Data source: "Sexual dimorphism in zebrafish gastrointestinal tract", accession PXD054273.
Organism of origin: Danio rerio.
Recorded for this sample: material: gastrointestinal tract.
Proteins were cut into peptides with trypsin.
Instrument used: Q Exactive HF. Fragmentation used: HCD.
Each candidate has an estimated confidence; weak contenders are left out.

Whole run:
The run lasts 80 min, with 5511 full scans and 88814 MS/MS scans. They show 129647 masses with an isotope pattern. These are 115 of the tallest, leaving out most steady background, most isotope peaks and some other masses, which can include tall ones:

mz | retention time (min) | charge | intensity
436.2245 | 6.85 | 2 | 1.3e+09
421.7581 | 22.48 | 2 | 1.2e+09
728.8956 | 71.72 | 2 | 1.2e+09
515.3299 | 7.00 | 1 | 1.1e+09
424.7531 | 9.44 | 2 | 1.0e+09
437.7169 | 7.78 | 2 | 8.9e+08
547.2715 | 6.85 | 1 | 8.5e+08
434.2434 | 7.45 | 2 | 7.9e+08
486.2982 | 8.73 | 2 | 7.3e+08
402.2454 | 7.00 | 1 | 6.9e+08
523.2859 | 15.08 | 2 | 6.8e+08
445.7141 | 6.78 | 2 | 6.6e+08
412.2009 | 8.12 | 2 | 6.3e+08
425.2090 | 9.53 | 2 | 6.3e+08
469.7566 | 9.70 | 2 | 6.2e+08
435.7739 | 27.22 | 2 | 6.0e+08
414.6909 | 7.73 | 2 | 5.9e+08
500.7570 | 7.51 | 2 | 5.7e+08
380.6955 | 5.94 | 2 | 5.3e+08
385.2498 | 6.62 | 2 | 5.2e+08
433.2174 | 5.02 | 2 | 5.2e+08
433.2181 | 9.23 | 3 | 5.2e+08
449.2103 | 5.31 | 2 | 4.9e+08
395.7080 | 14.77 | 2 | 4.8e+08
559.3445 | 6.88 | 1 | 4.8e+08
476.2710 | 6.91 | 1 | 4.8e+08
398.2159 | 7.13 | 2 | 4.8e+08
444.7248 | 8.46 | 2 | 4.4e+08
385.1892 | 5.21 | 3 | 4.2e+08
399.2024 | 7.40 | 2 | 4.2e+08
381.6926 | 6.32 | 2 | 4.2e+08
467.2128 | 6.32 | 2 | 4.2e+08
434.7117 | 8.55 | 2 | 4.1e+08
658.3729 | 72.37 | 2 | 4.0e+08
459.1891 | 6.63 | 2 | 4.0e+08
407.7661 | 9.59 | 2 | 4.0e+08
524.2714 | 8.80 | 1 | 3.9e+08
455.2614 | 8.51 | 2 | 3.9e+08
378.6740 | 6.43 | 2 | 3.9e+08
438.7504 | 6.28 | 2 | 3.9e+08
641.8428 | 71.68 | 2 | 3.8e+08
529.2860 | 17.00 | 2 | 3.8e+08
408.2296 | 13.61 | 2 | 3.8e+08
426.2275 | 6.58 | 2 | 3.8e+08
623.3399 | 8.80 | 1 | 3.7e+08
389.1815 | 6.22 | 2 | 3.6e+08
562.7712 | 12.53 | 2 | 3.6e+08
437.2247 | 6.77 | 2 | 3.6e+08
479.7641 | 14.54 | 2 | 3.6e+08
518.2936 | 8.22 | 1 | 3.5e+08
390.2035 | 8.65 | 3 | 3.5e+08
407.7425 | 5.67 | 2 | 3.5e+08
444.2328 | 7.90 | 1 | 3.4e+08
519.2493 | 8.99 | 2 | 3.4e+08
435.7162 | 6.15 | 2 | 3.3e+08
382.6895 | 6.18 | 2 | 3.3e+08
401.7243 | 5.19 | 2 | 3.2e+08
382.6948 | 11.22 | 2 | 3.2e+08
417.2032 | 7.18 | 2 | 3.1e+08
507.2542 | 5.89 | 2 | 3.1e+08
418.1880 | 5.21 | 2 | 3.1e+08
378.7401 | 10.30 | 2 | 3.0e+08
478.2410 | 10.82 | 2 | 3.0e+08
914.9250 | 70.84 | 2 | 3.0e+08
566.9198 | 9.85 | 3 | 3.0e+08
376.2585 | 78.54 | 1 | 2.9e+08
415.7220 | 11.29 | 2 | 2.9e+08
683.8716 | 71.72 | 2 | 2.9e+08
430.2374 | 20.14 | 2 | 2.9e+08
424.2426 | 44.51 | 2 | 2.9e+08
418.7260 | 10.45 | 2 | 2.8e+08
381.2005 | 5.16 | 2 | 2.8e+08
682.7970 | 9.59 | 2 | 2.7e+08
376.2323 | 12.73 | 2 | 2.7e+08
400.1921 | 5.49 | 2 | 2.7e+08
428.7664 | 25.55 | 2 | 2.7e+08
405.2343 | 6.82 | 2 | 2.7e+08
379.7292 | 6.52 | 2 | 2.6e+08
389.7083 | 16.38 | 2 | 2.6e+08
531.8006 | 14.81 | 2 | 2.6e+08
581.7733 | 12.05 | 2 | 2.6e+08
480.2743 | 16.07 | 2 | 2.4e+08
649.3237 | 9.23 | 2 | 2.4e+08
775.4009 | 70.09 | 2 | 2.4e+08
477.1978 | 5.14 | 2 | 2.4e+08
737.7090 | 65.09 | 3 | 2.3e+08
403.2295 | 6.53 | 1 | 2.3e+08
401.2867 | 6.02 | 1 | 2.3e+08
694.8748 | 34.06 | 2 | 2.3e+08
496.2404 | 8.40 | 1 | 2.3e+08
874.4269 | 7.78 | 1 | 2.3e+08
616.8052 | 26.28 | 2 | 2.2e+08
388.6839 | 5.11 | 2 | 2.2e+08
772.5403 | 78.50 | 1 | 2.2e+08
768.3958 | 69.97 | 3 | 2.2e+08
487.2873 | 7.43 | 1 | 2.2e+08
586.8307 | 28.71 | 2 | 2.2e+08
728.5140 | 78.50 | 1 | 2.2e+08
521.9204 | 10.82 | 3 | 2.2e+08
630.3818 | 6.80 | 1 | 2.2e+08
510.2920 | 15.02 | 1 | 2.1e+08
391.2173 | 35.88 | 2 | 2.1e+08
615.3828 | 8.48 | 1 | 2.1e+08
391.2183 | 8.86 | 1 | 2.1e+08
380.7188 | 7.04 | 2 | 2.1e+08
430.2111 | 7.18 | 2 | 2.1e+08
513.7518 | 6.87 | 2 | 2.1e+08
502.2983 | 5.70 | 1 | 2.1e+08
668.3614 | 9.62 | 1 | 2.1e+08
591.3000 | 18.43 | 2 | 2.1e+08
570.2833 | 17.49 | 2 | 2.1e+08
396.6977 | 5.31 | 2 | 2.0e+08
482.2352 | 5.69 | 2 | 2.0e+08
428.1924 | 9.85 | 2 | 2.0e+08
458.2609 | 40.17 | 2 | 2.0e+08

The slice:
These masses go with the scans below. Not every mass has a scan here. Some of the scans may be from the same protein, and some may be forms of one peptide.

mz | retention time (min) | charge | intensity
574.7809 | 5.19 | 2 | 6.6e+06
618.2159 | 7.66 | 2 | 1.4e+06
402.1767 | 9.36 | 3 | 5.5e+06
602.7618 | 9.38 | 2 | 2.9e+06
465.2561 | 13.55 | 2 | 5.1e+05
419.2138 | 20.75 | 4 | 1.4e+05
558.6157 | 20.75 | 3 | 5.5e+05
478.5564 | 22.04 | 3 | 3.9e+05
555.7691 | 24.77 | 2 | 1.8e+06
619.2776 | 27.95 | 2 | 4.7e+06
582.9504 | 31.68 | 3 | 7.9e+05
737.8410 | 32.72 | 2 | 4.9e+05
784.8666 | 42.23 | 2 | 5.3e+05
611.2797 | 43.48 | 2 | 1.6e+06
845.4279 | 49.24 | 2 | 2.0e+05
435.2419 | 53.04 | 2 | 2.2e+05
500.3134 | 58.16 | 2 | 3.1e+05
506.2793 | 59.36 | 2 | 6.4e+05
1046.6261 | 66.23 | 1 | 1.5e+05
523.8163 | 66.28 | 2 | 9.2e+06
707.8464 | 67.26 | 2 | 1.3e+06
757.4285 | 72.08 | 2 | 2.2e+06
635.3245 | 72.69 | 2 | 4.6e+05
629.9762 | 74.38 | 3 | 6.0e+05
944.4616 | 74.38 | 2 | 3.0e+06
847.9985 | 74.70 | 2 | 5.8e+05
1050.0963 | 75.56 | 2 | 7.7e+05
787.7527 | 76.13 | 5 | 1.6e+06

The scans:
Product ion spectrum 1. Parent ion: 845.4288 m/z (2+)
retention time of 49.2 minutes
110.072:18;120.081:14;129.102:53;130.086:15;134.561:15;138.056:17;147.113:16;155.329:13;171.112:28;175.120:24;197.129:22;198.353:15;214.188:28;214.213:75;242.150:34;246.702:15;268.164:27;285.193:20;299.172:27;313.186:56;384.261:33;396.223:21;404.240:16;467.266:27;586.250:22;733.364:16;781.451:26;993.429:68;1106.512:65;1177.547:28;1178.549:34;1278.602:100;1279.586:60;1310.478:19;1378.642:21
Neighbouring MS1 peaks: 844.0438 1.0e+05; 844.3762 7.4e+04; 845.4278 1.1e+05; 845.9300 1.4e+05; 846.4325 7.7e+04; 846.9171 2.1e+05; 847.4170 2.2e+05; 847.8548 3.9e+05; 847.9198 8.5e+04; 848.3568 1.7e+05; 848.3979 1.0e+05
Fragment assignments: 147.113 y1; 993.429 y8; 1106.512 y9; 1177.547 y10; 1278.602 y11; 171.112 b2; 242.150 b3; 313.186 b4; 129.102 y1-H2O; 130.086 y1-NH3; 285.193 a4; 299.172 GAAV internal; 1178.549 y10 13C
Assignment: LGAAVTAIC(cam)QDSENIK (prob. 99%)
From: Amine oxidase (si:ch211-127i16.2, A0A8M9Q381)

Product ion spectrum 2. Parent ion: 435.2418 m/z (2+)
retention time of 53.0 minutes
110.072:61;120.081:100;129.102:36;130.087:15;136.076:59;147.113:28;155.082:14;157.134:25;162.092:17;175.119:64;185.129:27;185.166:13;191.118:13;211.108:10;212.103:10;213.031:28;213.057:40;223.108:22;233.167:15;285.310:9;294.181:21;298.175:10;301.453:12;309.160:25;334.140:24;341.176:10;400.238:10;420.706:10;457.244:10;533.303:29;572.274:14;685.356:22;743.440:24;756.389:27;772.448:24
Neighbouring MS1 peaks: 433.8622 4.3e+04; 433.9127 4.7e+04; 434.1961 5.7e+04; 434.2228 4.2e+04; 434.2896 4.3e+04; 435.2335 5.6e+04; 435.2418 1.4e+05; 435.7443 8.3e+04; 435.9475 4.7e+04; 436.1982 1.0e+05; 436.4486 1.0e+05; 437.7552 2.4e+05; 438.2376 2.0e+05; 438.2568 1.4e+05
Fragment assignments: 147.113 y1; 294.181 y2; 457.244 y3; 572.274 y4; 685.356 y5; 756.389 y6; 185.129 b2; 129.102 y1-H2O; 130.087 y1-NH3; 157.134 a2; 120.081 immonium F; 136.076 immonium Y
Assignment: LAIDYFK (prob. 99%)
From: Interferon-induced protein with tetratricopeptide repeats 15 (ifit15, A0A8M1P5X8)

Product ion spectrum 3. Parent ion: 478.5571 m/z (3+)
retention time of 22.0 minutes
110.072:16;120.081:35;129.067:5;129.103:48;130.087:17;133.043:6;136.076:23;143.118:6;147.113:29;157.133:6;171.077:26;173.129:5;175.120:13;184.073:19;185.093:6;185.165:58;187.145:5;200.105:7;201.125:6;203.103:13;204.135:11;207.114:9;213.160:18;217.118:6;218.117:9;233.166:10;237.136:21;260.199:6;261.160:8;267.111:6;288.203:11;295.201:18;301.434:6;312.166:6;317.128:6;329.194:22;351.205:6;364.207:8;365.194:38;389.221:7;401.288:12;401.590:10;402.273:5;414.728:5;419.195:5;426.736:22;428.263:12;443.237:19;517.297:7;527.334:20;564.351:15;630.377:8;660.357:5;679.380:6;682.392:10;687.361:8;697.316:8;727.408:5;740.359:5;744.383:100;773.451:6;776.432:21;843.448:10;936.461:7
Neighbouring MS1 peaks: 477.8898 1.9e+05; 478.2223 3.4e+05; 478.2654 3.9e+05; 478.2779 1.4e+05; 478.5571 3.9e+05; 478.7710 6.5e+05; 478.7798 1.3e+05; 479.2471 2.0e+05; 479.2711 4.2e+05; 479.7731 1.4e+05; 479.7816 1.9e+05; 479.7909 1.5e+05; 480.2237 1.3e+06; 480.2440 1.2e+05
Fragment assignments: 175.120 y1; 288.203 y2; 401.288 y3; 564.351 y4; 679.380 y5; 776.432 y6; 936.461 y7; 203.103 a2; 110.072 immonium H; 133.043 immonium C(cam); 136.076 immonium Y
Assignment: TEEHC(cam)PDYIIR isolated at M+1 (prob. 98%)
From: Receptor-type tyrosine-protein phosphatase C isoform X1 (ptprc, A0AC58II58)

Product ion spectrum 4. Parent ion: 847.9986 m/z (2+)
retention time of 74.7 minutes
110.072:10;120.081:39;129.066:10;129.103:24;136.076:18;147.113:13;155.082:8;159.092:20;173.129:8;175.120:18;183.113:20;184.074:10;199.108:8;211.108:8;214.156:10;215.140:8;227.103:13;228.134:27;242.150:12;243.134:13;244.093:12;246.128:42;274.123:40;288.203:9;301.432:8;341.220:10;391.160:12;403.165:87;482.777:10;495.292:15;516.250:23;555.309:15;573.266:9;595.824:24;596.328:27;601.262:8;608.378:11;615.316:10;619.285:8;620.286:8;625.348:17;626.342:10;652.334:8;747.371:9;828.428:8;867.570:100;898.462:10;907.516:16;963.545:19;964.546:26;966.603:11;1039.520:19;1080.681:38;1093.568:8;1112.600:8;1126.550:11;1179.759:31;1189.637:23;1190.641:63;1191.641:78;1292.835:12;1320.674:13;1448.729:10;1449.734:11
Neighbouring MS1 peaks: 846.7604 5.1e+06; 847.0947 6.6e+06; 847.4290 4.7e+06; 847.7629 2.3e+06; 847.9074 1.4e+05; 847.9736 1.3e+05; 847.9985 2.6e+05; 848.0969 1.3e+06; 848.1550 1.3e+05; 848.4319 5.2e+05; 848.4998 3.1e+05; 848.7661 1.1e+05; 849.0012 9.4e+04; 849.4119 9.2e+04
Fragment assignments: 147.113 y1; 867.570 y8; 1080.681 y10; 1179.759 y11; 1292.835 y12; 274.123 b2; 403.165 b3; 516.250 b4; 615.316 b5; 828.428 b7; 129.103 y1-H2O; 246.128 a2; 341.220 LNI internal; 495.292 PGLNI internal; 608.378 PGLNII internal
Assignment: C(cam)LEIVNVPGLNIILK (prob. 90%)
From: Interferon-induced protein with tetratricopeptide repeats 15 (ifit15, A0A8M1P5X8)

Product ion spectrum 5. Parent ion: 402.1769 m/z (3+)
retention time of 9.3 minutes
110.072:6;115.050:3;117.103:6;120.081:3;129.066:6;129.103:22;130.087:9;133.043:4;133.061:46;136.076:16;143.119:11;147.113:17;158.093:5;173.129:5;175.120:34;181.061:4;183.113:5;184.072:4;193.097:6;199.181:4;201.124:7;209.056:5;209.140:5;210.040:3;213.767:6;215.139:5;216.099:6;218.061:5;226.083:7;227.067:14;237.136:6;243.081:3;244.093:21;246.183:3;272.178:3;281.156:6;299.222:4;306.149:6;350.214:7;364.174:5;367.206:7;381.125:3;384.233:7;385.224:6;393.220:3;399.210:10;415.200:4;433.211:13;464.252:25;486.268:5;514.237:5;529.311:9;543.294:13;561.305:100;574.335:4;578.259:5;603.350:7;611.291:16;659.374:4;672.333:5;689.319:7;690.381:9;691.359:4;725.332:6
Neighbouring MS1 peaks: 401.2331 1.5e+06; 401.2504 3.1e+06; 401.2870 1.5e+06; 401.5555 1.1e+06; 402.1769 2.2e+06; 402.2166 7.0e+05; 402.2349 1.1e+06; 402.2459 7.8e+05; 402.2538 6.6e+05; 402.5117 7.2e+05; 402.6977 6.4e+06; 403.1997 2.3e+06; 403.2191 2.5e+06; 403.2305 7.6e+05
Fragment assignments: 175.120 y1; 399.210 y3; 514.237 y4; 611.291 y5; 306.149 y5^2; 725.332 y6; 158.093 y1-NH3; 110.072 immonium H; 133.043 immonium C(cam); 136.076 immonium Y
Assignment: VC(cam)GYNPDSHR (prob. 99%)
From: Interferon-induced protein with tetratricopeptide repeats 15 (ifit15, A0A8M1P5X8)

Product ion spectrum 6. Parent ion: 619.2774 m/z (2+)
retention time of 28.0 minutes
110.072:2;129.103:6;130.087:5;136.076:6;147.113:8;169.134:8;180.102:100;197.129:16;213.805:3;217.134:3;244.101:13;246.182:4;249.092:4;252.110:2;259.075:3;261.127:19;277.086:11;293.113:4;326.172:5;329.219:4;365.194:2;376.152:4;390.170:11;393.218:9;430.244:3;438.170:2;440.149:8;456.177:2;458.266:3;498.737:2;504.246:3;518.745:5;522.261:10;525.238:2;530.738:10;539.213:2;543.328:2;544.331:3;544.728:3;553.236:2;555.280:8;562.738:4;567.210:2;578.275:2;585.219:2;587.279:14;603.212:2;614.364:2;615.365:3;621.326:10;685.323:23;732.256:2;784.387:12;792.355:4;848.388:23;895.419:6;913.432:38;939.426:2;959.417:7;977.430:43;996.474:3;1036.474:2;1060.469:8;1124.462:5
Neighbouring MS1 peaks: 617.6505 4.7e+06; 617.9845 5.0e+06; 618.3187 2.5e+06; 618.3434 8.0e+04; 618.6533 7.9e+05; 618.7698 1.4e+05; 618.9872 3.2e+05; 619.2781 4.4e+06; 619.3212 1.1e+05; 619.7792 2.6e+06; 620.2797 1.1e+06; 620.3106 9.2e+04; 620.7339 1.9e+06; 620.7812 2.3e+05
Fragment assignments: 147.113 y1; 246.182 y2; 393.218 y3; 522.261 y4; 685.323 y5; 848.388 y6; 977.430 y7; 1124.462 y8; 562.738 y8^2; 261.127 b2; 390.170 b3; 553.236 b4; 129.103 y1-H2O; 130.087 y1-NH3; 329.219 y3-CH4SO; 504.246 y4-H2O; 621.326 y5-CH4SO; 784.387 y6-CH4SO; 913.432 y7-CH4SO; 959.417 y7-H2O; 1060.469 y8-CH4SO; 530.738 y8-CH4SO^2; 197.129 b2-CH4SO; 326.172 b3-CH4SO; 525.238 a4; 587.279 precursor-CH4SO^2; 376.152 EM(ox)V internal; 438.170 EYY-H2O internal; 440.149 M(ox)EY internal; 456.177 EYY internal; 585.219 EYYE internal; 603.212 M(ox)EYY internal; 136.076 immonium Y
Assignment: LM(ox)EYYEM(ox)VK (prob. 99%)
From: Glutathione S-transferase rho (gstr, Q1L907)

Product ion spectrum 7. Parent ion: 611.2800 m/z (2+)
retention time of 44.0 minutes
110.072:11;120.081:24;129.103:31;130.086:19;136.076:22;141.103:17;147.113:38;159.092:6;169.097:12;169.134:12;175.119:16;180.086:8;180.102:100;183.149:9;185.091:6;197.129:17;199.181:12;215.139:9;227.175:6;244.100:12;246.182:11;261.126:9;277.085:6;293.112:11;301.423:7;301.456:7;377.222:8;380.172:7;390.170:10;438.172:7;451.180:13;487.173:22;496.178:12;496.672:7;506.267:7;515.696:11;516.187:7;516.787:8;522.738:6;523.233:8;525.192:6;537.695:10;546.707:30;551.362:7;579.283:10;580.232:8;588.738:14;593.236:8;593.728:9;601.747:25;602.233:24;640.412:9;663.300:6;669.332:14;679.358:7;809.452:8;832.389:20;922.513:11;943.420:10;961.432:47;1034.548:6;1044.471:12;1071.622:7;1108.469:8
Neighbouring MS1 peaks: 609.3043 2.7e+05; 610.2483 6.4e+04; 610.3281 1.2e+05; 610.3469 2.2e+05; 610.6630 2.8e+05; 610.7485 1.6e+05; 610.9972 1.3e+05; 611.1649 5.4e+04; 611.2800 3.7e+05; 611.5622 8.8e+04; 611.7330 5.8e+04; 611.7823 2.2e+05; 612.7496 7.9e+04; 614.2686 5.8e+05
Relative to scan 6, the neutral mass is about 15.99 Da lighter. Recurring here: scan 6's b2, b3, y1 and y2. Shifted by that mass: that scan's y3 to 377.222, y4 to 506.267, y5 to 669.332, y6 to 832.389, y7 to 961.432.
Fragment assignments: 147.113 y1; 246.182 y2; 377.222 y3; 506.267 y4; 669.332 y5; 832.389 y6; 961.432 y7; 1108.469 y8; 261.126 b2; 390.170 b3; 129.103 y1-H2O; 130.086 y1-NH3; 943.420 y7-H2O; 1044.471 y8-CH4SO; 197.129 b2-CH4SO; 579.283 precursor-CH4SO^2; 136.076 immonium Y
Assignment: LM(ox)EYYEMVK (prob. 99%)
From: Glutathione S-transferase rho (gstr, Q1L907)

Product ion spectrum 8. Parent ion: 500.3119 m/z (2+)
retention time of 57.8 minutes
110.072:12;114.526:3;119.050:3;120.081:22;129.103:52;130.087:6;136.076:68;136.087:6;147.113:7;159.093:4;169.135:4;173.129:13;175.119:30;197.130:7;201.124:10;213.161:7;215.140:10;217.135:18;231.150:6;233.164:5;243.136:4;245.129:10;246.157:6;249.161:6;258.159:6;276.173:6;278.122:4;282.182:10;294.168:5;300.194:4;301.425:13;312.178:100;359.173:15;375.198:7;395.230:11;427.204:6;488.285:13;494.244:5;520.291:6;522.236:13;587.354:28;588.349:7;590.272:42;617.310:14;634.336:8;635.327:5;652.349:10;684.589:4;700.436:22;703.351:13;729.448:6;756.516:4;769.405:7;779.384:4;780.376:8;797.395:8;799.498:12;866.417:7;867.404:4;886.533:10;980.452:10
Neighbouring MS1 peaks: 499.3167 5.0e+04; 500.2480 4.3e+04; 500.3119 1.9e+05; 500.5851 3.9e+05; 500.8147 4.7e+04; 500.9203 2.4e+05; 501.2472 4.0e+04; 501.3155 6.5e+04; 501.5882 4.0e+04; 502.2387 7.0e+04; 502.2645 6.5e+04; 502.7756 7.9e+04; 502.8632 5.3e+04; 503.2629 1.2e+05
Fragment assignments: 175.119 y1; 246.157 y2; 375.198 y3; 488.285 y4; 587.354 y5; 700.436 y6; 799.498 y7; 886.533 y8; 201.124 b2; 300.194 b3; 282.182 b3-H2O; 173.129 a2
Assignment: LSVLVLEAR (prob. 99%)
From: Amine oxidase (si:ch211-127i16.2, A0A8M9Q381)
Probable second peptide in the scan: KFPFNYIYDHR/3 at m/z 500.59, with 276.173 b2; 312.178 y2; 427.204 y3; 520.291 b4; 590.272 y4; 634.336 b5; 703.351 y5; 797.395 b6; 866.417 y6

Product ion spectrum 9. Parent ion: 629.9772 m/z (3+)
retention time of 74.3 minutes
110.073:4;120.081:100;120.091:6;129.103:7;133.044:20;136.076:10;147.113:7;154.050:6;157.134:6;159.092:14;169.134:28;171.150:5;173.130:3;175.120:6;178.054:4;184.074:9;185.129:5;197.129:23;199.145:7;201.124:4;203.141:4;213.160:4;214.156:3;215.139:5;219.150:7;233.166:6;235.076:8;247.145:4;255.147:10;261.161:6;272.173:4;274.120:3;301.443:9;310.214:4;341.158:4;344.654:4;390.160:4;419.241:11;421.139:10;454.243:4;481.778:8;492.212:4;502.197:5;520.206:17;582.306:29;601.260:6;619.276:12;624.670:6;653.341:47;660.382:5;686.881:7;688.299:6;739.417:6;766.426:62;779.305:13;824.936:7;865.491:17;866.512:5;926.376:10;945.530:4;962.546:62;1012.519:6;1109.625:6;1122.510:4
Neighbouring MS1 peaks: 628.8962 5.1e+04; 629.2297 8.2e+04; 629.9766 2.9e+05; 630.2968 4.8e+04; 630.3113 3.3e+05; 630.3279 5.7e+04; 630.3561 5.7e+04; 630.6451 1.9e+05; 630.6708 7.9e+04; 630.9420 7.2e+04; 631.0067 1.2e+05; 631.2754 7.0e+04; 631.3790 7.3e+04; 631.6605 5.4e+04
Fragment assignments: 175.120 y1; 272.173 y2; 419.241 y3; 582.306 y4; 653.341 y5; 766.426 y6; 865.491 y7; 962.546 y8; 481.778 y8^2; 1109.625 y9; 235.076 b2; 421.139 b4; 520.206 b5; 619.276 b6; 779.305 b7; 926.376 b8; 1122.510 b10; 255.147 y2-NH3; 945.530 y8-NH3; 502.197 b5-H2O; 601.260 b6-H2O; 492.212 a5; 157.134 IA-CO internal; 169.134 PV-CO internal; 171.150 VV-CO internal; 185.129 IA internal; 197.129 PV internal; 199.145 VV internal; 213.160 VI internal; 310.214 PVI internal; 120.081 immonium F; 133.044 immonium C(cam); 136.076 immonium Y
Assignment: SM(ox)ADVVC(cam)FPVIAYFPR (prob. 99%)
From: Glutathione S-transferase rho (gstr, Q1L907)

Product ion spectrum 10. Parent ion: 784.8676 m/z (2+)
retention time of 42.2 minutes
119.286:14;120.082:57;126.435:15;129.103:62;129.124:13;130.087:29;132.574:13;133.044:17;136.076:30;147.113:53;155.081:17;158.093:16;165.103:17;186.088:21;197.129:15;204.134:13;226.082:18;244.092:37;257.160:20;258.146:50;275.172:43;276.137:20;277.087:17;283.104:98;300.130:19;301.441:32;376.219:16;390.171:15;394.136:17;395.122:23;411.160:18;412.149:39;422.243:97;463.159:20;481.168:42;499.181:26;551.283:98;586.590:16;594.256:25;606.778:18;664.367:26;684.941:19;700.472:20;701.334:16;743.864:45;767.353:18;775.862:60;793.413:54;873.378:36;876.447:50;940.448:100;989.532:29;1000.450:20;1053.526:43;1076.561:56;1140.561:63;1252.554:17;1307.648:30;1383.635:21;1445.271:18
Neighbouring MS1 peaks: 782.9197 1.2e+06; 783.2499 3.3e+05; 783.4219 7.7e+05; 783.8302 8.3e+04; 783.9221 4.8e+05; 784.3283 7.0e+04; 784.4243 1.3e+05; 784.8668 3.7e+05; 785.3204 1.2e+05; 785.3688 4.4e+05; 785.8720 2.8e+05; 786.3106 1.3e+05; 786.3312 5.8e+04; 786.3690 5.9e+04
Fragment assignments: 147.113 y1; 275.172 y2; 422.243 y3; 551.283 y4; 664.367 y5; 793.413 y6; 940.448 y7; 1053.526 y8; 1140.561 y9; 1383.635 y11; 186.088 b2; 300.130 b3; 129.103 y1-H2O; 130.087 y1-NH3; 257.160 y2-H2O; 258.146 y2-NH3; 876.447 y7-CH4SO; 989.532 y8-CH4SO; 1076.561 y9-CH4SO; 283.104 b3-NH3; 411.160 b4-H2O; 412.149 b4-NH3; 499.181 b5-NH3; 1000.450 b9-H2O; 158.093 a2; 775.862 precursor-H2O^2; 226.082 NE-H2O internal; 244.092 NE internal; 276.137 FQ internal; 277.087 M(ox)E internal; 390.171 IM(ox)E internal; 120.082 immonium F
Assignment: QGNESIM(ox)EIEFQK (prob. 99%)
From: Receptor-type tyrosine-protein phosphatase C isoform X1 (ptprc, A0AC58II58)

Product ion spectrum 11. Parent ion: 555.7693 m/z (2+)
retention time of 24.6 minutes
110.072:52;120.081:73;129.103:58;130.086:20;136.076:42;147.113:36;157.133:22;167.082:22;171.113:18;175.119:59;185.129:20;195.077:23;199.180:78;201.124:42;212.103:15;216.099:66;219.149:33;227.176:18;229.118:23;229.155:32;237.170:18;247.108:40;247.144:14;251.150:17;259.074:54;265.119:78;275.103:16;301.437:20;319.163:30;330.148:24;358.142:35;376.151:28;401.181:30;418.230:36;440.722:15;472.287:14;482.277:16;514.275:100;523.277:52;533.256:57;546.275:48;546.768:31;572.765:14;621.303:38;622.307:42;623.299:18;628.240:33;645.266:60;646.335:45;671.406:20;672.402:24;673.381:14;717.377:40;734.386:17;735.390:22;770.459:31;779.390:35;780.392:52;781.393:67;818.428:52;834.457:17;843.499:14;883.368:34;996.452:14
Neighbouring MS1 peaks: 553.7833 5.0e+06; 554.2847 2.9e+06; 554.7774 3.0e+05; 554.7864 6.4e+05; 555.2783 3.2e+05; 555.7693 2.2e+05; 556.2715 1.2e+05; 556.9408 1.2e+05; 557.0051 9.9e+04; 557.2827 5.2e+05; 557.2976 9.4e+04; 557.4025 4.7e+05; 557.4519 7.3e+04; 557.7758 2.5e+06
Fragment assignments: 147.113 y1; 319.163 y3; 418.230 y4; 533.256 y5; 646.335 y6; 717.377 y7; 818.428 y8; 129.103 y1-H2O; 130.086 y1-NH3; 275.103 b2-H2O; 376.151 b3-H2O; 265.119 a2; 546.768 precursor-H2O^2; 136.076 immonium Y
Assignment: EYTAIDVGDK (prob. 99%)
From: Receptor-type tyrosine-protein phosphatase C isoform X1 (ptprc, A0AC58II58)

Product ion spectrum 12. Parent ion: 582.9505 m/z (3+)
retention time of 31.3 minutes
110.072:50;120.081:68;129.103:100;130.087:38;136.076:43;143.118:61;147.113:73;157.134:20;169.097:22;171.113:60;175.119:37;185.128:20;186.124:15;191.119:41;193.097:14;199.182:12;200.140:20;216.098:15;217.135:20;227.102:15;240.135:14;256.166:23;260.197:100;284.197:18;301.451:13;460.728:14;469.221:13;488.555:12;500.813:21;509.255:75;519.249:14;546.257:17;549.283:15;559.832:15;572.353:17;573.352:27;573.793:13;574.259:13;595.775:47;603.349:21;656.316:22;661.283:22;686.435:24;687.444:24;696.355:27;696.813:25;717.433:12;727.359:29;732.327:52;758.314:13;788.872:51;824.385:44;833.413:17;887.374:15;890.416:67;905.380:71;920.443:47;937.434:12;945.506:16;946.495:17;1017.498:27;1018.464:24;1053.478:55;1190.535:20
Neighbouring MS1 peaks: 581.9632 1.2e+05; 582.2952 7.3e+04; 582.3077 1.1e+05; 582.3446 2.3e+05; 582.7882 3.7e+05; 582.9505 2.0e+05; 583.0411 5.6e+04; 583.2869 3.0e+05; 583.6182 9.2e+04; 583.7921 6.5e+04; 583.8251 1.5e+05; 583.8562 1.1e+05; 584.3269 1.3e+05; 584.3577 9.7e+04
Fragment assignments: 175.119 y1; 519.249 y4; 656.316 y5; 727.359 y6; 890.416 y7; 1053.478 y8; 1190.535 y9; 595.775 y9^2; 661.283 y10^2; 696.813 y11^2; 732.327 y12^2; 488.555 y12^3; 788.872 y13^2; 824.385 y14^2; 171.113 b2; 284.197 b3; 143.118 a2; 256.166 ALA internal; 110.072 immonium H; 136.076 immonium Y
Assignment: VALAAMHYYAHNTER (prob. 99%)
From: Interferon-induced protein with tetratricopeptide repeats 15 (ifit15, A0A8M1P5X8)

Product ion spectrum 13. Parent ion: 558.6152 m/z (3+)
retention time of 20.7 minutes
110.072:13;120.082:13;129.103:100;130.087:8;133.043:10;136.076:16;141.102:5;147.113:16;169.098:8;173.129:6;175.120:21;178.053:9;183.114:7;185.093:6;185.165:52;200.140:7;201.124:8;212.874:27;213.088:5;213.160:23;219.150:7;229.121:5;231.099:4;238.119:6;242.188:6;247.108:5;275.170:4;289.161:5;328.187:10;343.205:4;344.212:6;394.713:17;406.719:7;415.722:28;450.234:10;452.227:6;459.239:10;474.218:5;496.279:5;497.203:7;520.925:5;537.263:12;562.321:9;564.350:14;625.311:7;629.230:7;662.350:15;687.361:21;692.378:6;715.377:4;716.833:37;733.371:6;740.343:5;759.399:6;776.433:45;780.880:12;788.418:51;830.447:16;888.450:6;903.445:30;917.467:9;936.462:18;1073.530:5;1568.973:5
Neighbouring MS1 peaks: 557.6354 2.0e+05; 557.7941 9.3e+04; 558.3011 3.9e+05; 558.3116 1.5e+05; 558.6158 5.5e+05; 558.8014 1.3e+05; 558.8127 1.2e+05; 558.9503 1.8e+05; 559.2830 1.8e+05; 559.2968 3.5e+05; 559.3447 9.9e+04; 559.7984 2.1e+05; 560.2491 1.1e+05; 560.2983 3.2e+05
Fragment assignments: 175.120 y1; 564.350 y4; 776.433 y6; 936.462 y7; 1073.530 y8; 537.263 y8^2; 716.833 y11^2; 780.880 y12^2; 520.925 y12^3; 242.188 b2; 662.350 y5-NH3; 759.399 y6-NH3; 497.203 TEEH internal; 110.072 immonium H; 133.043 immonium C(cam); 136.076 immonium Y
Assignment: IKTEEHC(cam)PDYIIR (prob. 99%)
From: Receptor-type tyrosine-protein phosphatase C isoform X1 (ptprc, A0AC58II58)

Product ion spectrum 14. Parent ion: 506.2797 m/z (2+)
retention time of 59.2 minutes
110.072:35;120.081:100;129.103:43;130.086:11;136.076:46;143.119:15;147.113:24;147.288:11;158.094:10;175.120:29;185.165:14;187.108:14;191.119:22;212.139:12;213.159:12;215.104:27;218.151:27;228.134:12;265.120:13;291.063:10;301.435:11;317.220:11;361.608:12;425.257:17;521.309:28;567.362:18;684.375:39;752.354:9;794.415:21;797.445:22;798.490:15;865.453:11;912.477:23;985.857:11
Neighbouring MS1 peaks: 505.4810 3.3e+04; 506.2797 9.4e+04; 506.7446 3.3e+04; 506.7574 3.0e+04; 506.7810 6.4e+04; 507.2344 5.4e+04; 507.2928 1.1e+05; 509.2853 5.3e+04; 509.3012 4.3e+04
Fragment assignments: 147.113 y1; 218.151 y2; 317.220 y3; 521.309 y5; 684.375 y6; 912.477 y8; 215.104 b2; 794.415 b7; 865.453 b8; 129.103 y1-H2O; 130.086 y1-NH3; 187.108 a2; 120.081 immonium F; 136.076 immonium Y
Assignment: VDIYGFVAK (prob. 99%)
From: Receptor-type tyrosine-protein phosphatase C isoform X1 (ptprc, A0AC58II58)

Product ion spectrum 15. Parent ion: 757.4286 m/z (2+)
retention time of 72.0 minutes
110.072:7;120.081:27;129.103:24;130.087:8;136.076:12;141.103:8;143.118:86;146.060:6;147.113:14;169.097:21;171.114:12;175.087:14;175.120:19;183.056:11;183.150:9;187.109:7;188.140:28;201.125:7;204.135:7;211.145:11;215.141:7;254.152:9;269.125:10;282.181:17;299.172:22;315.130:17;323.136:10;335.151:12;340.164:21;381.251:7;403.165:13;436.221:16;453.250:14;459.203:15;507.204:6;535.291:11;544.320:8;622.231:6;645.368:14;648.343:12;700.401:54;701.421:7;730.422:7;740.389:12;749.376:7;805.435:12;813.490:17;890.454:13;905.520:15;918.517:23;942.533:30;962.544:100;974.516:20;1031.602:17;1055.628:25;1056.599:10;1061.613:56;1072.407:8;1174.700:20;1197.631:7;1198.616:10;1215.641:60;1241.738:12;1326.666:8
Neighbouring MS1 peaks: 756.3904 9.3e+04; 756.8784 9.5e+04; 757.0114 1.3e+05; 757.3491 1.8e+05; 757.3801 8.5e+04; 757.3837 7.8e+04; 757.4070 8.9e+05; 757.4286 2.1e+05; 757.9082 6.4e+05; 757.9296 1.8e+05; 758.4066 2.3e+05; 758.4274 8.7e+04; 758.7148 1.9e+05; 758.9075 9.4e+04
Fragment assignments: 175.120 y1; 544.320 y5; 645.368 y6; 905.520 y8; 962.544 y9; 1061.613 y10; 1174.700 y11; 269.125 b3; 340.164 b4; 453.250 b5; 323.136 b4-NH3; 436.221 b5-NH3; 535.291 b6-NH3; 282.181 PAL internal; 299.172 GIQ internal; 381.251 PALV internal; 120.081 immonium F
Assignment: GNPALVGFITGIQAR (prob. 98%)
From: Amine oxidase (si:ch211-127i16.2, A0A8M9Q381)

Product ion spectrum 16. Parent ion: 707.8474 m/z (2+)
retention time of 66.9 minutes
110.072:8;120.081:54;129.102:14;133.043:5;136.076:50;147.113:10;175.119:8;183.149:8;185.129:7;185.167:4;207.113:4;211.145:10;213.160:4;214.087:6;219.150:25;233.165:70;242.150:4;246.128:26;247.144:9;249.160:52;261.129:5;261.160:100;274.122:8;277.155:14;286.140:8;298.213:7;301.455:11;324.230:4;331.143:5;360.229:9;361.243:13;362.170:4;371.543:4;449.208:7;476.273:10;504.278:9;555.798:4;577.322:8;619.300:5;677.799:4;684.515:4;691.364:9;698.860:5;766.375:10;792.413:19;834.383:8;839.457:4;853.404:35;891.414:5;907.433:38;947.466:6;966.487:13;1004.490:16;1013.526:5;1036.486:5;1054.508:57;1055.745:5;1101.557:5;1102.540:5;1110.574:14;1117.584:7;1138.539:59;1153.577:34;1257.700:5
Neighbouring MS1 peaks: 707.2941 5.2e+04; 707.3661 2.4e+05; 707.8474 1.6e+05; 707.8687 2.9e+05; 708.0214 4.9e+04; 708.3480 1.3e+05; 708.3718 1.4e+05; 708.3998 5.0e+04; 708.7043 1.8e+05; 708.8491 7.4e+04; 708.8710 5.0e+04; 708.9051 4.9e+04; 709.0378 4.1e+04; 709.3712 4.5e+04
Fragment assignments: 175.119 y1; 504.278 y4; 619.300 y5; 766.375 y6; 853.404 y7; 966.487 y8; 1138.539 y10; 277.155 b2; 449.208 b4; 249.160 a2; 286.140 LGD internal; 120.081 immonium F; 136.076 immonium Y
Assignment: YLGDISFDESIR (prob. 99%)
From: Interferon-induced protein with tetratricopeptide repeats 15 (ifit15, A0A8M1P5X8)

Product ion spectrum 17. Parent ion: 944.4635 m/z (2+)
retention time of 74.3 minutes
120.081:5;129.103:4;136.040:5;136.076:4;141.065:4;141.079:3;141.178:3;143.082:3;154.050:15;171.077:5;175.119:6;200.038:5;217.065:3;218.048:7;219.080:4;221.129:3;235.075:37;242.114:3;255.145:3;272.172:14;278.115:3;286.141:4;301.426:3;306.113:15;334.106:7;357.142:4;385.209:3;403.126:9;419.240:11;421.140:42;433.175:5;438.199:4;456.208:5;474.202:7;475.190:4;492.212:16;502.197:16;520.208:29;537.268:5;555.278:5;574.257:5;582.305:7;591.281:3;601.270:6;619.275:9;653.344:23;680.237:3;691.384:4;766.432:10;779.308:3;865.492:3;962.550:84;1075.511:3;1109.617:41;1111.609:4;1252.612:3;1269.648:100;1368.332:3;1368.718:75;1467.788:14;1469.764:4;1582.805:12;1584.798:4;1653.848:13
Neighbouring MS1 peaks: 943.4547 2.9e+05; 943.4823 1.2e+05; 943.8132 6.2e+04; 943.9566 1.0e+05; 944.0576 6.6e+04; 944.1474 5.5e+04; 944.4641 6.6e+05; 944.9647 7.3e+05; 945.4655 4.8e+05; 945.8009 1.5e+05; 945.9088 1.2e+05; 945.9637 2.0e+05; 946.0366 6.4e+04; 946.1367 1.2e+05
The same neutral mass as scan 9, at another charge and at about the same time. The peaks in common include that scan's y2, y3, y4, y5, y6, y7, y8 and y9.
Fragment assignments: 175.119 y1; 272.172 y2; 419.240 y3; 582.305 y4; 653.344 y5; 766.432 y6; 865.492 y7; 962.550 y8; 1109.617 y9; 1269.648 y10; 1368.718 y11; 1467.788 y12; 1582.805 y13; 1653.848 y14; 235.075 b2; 306.113 b3; 421.140 b4; 520.208 b5; 619.275 b6; 779.308 b7; 255.145 y2-NH3; 1252.612 y10-NH3; 171.077 b2-CH4SO; 217.065 b2-H2O; 242.114 b3-CH4SO; 357.142 b4-CH4SO; 403.126 b4-H2O; 456.208 b5-CH4SO; 502.197 b5-H2O; 555.278 b6-CH4SO; 601.270 b6-H2O; 278.115 a3; 492.212 a5; 591.281 a6; 219.080 M(ox)A internal; 286.141 ADV internal; 334.106 M(ox)AD internal; 385.209 ADVV internal; 433.175 M(ox)ADV internal; 474.202 DVVC(cam) internal; 691.384 PVIAYF internal; 120.081 immonium F; 136.076 immonium Y
Assignment: SM(ox)ADVVC(cam)FPVIAYFPR (prob. 99%)
From: Glutathione S-transferase rho (gstr, Q1L907)

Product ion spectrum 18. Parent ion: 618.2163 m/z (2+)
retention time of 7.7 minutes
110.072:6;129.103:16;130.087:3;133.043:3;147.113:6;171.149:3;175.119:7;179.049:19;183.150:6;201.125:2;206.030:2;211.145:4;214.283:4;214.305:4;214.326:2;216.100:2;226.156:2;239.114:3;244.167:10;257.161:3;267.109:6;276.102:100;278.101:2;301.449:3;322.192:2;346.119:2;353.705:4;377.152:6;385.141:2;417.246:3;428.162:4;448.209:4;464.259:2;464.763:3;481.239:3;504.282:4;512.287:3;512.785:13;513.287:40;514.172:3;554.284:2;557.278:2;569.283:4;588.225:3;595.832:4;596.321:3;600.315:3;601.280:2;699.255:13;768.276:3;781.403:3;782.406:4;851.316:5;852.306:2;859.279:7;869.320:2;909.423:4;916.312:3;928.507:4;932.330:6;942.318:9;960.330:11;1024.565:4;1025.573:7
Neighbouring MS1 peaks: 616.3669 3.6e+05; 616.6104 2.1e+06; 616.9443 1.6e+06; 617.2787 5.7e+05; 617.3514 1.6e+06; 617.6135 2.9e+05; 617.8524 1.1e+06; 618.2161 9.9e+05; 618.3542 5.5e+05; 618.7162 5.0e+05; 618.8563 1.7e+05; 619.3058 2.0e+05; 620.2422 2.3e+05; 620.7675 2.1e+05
Fragment assignments: 179.049 y1; 276.102 y2; 377.152 y3; 267.109 b2; 514.172 b4; 699.255 b6; 859.279 b7; 960.330 b8; 942.318 b8-H2O; 239.114 a2; 346.119 C(cam)GQ internal; 110.072 immonium H; 133.043 immonium C(cam)
Assignment: HESC(cam)GQC(cam)TPC(cam) (prob. 99%)
From: NADH dehydrogenase [ubiquinone] flavoprotein 1, mitochondrial (ndufv1, Q6AZA2)

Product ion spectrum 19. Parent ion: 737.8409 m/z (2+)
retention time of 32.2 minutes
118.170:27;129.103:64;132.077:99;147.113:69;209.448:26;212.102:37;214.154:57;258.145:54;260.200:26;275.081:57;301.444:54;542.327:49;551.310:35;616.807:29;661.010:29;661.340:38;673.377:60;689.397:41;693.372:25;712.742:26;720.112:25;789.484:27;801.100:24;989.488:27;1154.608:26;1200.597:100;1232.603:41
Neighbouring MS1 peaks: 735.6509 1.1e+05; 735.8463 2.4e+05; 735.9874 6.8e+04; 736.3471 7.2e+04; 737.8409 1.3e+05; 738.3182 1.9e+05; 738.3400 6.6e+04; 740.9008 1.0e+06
Fragment assignments: 147.113 y1; 260.200 y2; 542.327 y5; 689.397 y6; 989.488 y9; 1200.597 y11; 275.081 b2; 129.103 y1-H2O
Assignment: NC(cam)PNNGEFPNALK (prob. 99%)
From: Arachidonate 5-lipoxygenase b, tandem duplicate 2 (alox5b.2, X1WD38)

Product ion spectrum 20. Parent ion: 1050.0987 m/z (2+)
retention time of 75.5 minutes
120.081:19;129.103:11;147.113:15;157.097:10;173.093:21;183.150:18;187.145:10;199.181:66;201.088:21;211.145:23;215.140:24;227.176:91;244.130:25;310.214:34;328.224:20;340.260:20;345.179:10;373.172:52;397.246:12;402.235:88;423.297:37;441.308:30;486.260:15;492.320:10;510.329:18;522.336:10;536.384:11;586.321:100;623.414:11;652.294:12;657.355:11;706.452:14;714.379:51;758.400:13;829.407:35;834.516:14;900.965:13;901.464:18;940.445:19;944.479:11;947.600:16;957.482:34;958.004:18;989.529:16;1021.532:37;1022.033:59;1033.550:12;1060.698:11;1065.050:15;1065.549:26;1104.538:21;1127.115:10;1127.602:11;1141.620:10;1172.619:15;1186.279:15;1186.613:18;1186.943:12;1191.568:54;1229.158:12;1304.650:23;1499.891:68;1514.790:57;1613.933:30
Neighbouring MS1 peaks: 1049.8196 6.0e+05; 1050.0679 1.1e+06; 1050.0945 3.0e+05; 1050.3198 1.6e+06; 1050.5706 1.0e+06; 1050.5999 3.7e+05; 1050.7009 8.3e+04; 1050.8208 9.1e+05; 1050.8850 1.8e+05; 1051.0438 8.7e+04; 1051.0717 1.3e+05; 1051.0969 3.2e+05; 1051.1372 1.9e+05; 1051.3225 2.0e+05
Fragment assignments: 147.113 y1; 522.336 y4; 706.452 y6; 834.516 y7; 947.600 y8; 1499.891 y13; 1613.933 y14; 173.093 b2; 244.130 b3; 373.172 b4; 486.260 b5; 129.103 y1-H2O; 345.179 a4
Assignment: TAAEINPNDLLLQALYLVK (prob. 90%)
From: Interferon-induced protein with tetratricopeptide repeats 15 (ifit15, A0A8M1P5X8)
Probable second peptide in the scan: LLLTLSPPEAAADLHRPLAQSM(ox)VLQPLLSFQDGAPSPGTK/4 at m/z 1049.82, with 227.176 b2; 340.260 b3; 402.235 y4; 441.308 b4; 586.321 y6; 657.355 y7; 714.379 y8; 829.407 y9; 1104.538 y11; 1191.568 y12; 1304.650 y13; 1514.790 y15

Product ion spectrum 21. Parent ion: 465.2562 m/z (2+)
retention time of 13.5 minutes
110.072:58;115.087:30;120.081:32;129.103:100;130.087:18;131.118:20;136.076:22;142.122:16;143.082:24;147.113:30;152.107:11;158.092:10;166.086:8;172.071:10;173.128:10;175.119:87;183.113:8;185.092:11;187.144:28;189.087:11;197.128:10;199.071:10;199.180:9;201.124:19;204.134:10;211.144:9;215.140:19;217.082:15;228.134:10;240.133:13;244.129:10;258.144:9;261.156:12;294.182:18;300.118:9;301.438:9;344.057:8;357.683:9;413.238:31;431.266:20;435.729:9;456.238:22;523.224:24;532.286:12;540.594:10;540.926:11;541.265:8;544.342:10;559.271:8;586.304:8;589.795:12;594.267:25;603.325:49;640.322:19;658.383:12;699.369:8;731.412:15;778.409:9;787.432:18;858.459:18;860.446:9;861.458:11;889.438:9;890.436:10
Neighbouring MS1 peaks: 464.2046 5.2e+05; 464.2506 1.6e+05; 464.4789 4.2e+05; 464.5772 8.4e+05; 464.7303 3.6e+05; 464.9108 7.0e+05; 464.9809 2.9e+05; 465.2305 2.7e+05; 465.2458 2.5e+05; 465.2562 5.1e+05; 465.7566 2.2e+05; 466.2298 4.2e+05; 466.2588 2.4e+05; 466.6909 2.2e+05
Fragment assignments: 147.113 y1; 261.156 y2; 431.266 y4; 544.342 y5; 658.383 y6; 787.432 y7; 858.459 y8; 143.082 b2; 129.103 y1-H2O; 130.087 y1-NH3; 115.087 a2; 244.129 a3
Assignment: AAENLGLNK (prob. 99%)
From: Arachidonate 5-lipoxygenase b, tandem duplicate 2 (alox5b.2, X1WD38)

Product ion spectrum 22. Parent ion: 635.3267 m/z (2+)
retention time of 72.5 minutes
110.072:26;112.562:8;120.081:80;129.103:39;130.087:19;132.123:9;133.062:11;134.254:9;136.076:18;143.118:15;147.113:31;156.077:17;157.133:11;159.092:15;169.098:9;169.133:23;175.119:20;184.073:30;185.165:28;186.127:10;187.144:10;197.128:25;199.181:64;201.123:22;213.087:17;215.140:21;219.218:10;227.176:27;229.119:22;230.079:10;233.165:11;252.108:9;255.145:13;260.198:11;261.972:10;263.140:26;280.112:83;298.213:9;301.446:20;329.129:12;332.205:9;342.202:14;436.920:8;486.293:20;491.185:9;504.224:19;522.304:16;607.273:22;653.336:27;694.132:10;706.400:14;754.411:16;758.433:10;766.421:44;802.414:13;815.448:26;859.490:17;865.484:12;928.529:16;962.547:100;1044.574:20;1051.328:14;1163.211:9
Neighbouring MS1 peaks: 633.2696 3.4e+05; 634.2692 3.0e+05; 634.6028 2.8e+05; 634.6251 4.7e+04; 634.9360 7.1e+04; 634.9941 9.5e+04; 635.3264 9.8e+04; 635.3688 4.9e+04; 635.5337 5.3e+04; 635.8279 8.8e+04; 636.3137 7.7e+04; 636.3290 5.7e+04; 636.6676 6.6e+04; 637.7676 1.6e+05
Against scan 9, this peptide measures about 618.27 Da lighter. The peaks in common include that scan's y1, y5, y6, y7 and y8.
Fragment assignments: 175.119 y1; 653.336 y5; 766.421 y6; 865.484 y7; 962.547 y8; 504.224 b4; 255.145 y2-NH3; 280.112 a2; 120.081 immonium F; 136.076 immonium Y
Assignment: C(cam)FPVIAYFPR (prob. 99%)
From: Glutathione S-transferase rho (gstr, Q1L907)

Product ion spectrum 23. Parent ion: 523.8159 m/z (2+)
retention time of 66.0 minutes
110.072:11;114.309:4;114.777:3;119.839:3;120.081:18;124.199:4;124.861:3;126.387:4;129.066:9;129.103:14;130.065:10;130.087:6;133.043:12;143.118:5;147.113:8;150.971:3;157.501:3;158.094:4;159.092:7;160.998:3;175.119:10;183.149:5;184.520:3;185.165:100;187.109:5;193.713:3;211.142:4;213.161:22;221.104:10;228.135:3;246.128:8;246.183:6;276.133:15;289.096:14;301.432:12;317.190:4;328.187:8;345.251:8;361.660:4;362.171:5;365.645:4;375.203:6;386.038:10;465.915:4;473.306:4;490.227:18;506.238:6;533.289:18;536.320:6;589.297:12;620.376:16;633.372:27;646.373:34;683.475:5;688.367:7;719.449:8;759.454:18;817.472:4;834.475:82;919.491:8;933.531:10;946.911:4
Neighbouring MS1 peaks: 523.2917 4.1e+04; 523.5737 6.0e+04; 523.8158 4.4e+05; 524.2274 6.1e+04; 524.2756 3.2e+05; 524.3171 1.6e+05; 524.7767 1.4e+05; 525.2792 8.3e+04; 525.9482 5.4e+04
Fragment assignments: 147.113 y1; 246.183 y2; 345.251 y3; 473.306 y4; 620.376 y5; 719.449 y6; 834.475 y7; 933.531 y8; 213.161 b2; 328.187 b3; 129.103 y1-H2O; 130.087 y1-NH3; 185.165 a2; 228.135 QV internal; 276.133 FQ internal; 362.171 DVF internal; 375.203 VFQ internal; 120.081 immonium F
Assignment: LVDVFQVVK (prob. 99%)
From: Receptor-type tyrosine-protein phosphatase C isoform X1 (ptprc, A0AC58II58)

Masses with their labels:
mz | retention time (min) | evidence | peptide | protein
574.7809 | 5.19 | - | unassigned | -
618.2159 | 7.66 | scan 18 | HESC(cam)GQC(cam)TPC(cam) | ndufv1
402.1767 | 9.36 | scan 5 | VC(cam)GYNPDSHR | ifit15
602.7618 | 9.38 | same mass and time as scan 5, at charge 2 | VC(cam)GYNPDSHR | ifit15
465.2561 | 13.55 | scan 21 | AAENLGLNK | alox5b.2
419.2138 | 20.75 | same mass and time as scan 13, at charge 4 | IKTEEHC(cam)PDYIIR | ptprc
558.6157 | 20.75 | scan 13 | IKTEEHC(cam)PDYIIR | ptprc
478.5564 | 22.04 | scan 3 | TEEHC(cam)PDYIIR isolated at M+1 | ptprc
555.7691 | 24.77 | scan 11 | EYTAIDVGDK | ptprc
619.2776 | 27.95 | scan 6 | LM(ox)EYYEM(ox)VK | gstr
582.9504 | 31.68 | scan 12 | VALAAMHYYAHNTER | ifit15
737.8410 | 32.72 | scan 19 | NC(cam)PNNGEFPNALK | alox5b.2
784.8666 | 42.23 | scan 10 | QGNESIM(ox)EIEFQK | ptprc
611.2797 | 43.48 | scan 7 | LM(ox)EYYEMVK | gstr
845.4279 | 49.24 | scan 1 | LGAAVTAIC(cam)QDSENIK | si:ch211-127i16.2
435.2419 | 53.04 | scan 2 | LAIDYFK | ifit15
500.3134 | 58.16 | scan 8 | LSVLVLEAR | si:ch211-127i16.2
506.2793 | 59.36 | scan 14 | VDIYGFVAK | ptprc
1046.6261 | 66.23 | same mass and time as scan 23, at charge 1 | LVDVFQVVK | ptprc
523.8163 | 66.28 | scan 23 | LVDVFQVVK | ptprc
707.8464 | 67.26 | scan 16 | YLGDISFDESIR | ifit15
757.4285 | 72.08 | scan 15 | GNPALVGFITGIQAR | si:ch211-127i16.2
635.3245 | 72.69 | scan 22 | C(cam)FPVIAYFPR | gstr
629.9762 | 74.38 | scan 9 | SM(ox)ADVVC(cam)FPVIAYFPR | gstr
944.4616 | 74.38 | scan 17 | SM(ox)ADVVC(cam)FPVIAYFPR | gstr
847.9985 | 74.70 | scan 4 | C(cam)LEIVNVPGLNIILK | ifit15
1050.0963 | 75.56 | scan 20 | TAAEINPNDLLLQALYLVK | ifit15
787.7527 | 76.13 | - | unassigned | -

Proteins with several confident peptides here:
- Scans 1, 8 and 15: 3 peptides of Amine oxidase (si:ch211-127i16.2, A0A8M9Q381). These scans cover residues 31-39, 241-256 and 345-359 of its 523 residues.
- Scans 2, 4, 5, 12, 16 and 20: 6 peptides of Interferon-induced protein with tetratricopeptide repeats 15 (ifit15, A0A8M1P5X8). These scans cover residues 152-158, 201-219, 239-265, 316-325 and 328-342 of its 429 residues.
- Scans 3, 10, 11, 13, 14 and 23: 6 peptides of Receptor-type tyrosine-protein phosphatase C isoform X1 (ptprc, A0AC58II58). These scans cover residues 465-474, 1000-1012, 1096-1104, 1153-1165 and 1404-1412 of its 1542 residues.
- Scans 6, 7, 9, 17 and 22: 3 peptides of Glutathione S-transferase rho (gstr, Q1L907). These scans cover residues 166-181 and 192-200 of its 226 residues.
- Scans 19 and 21: 2 peptides of Arachidonate 5-lipoxygenase b, tandem duplicate 2 (alox5b.2, X1WD38). These scans cover residues 185-193 and 521-533 of its 676 residues.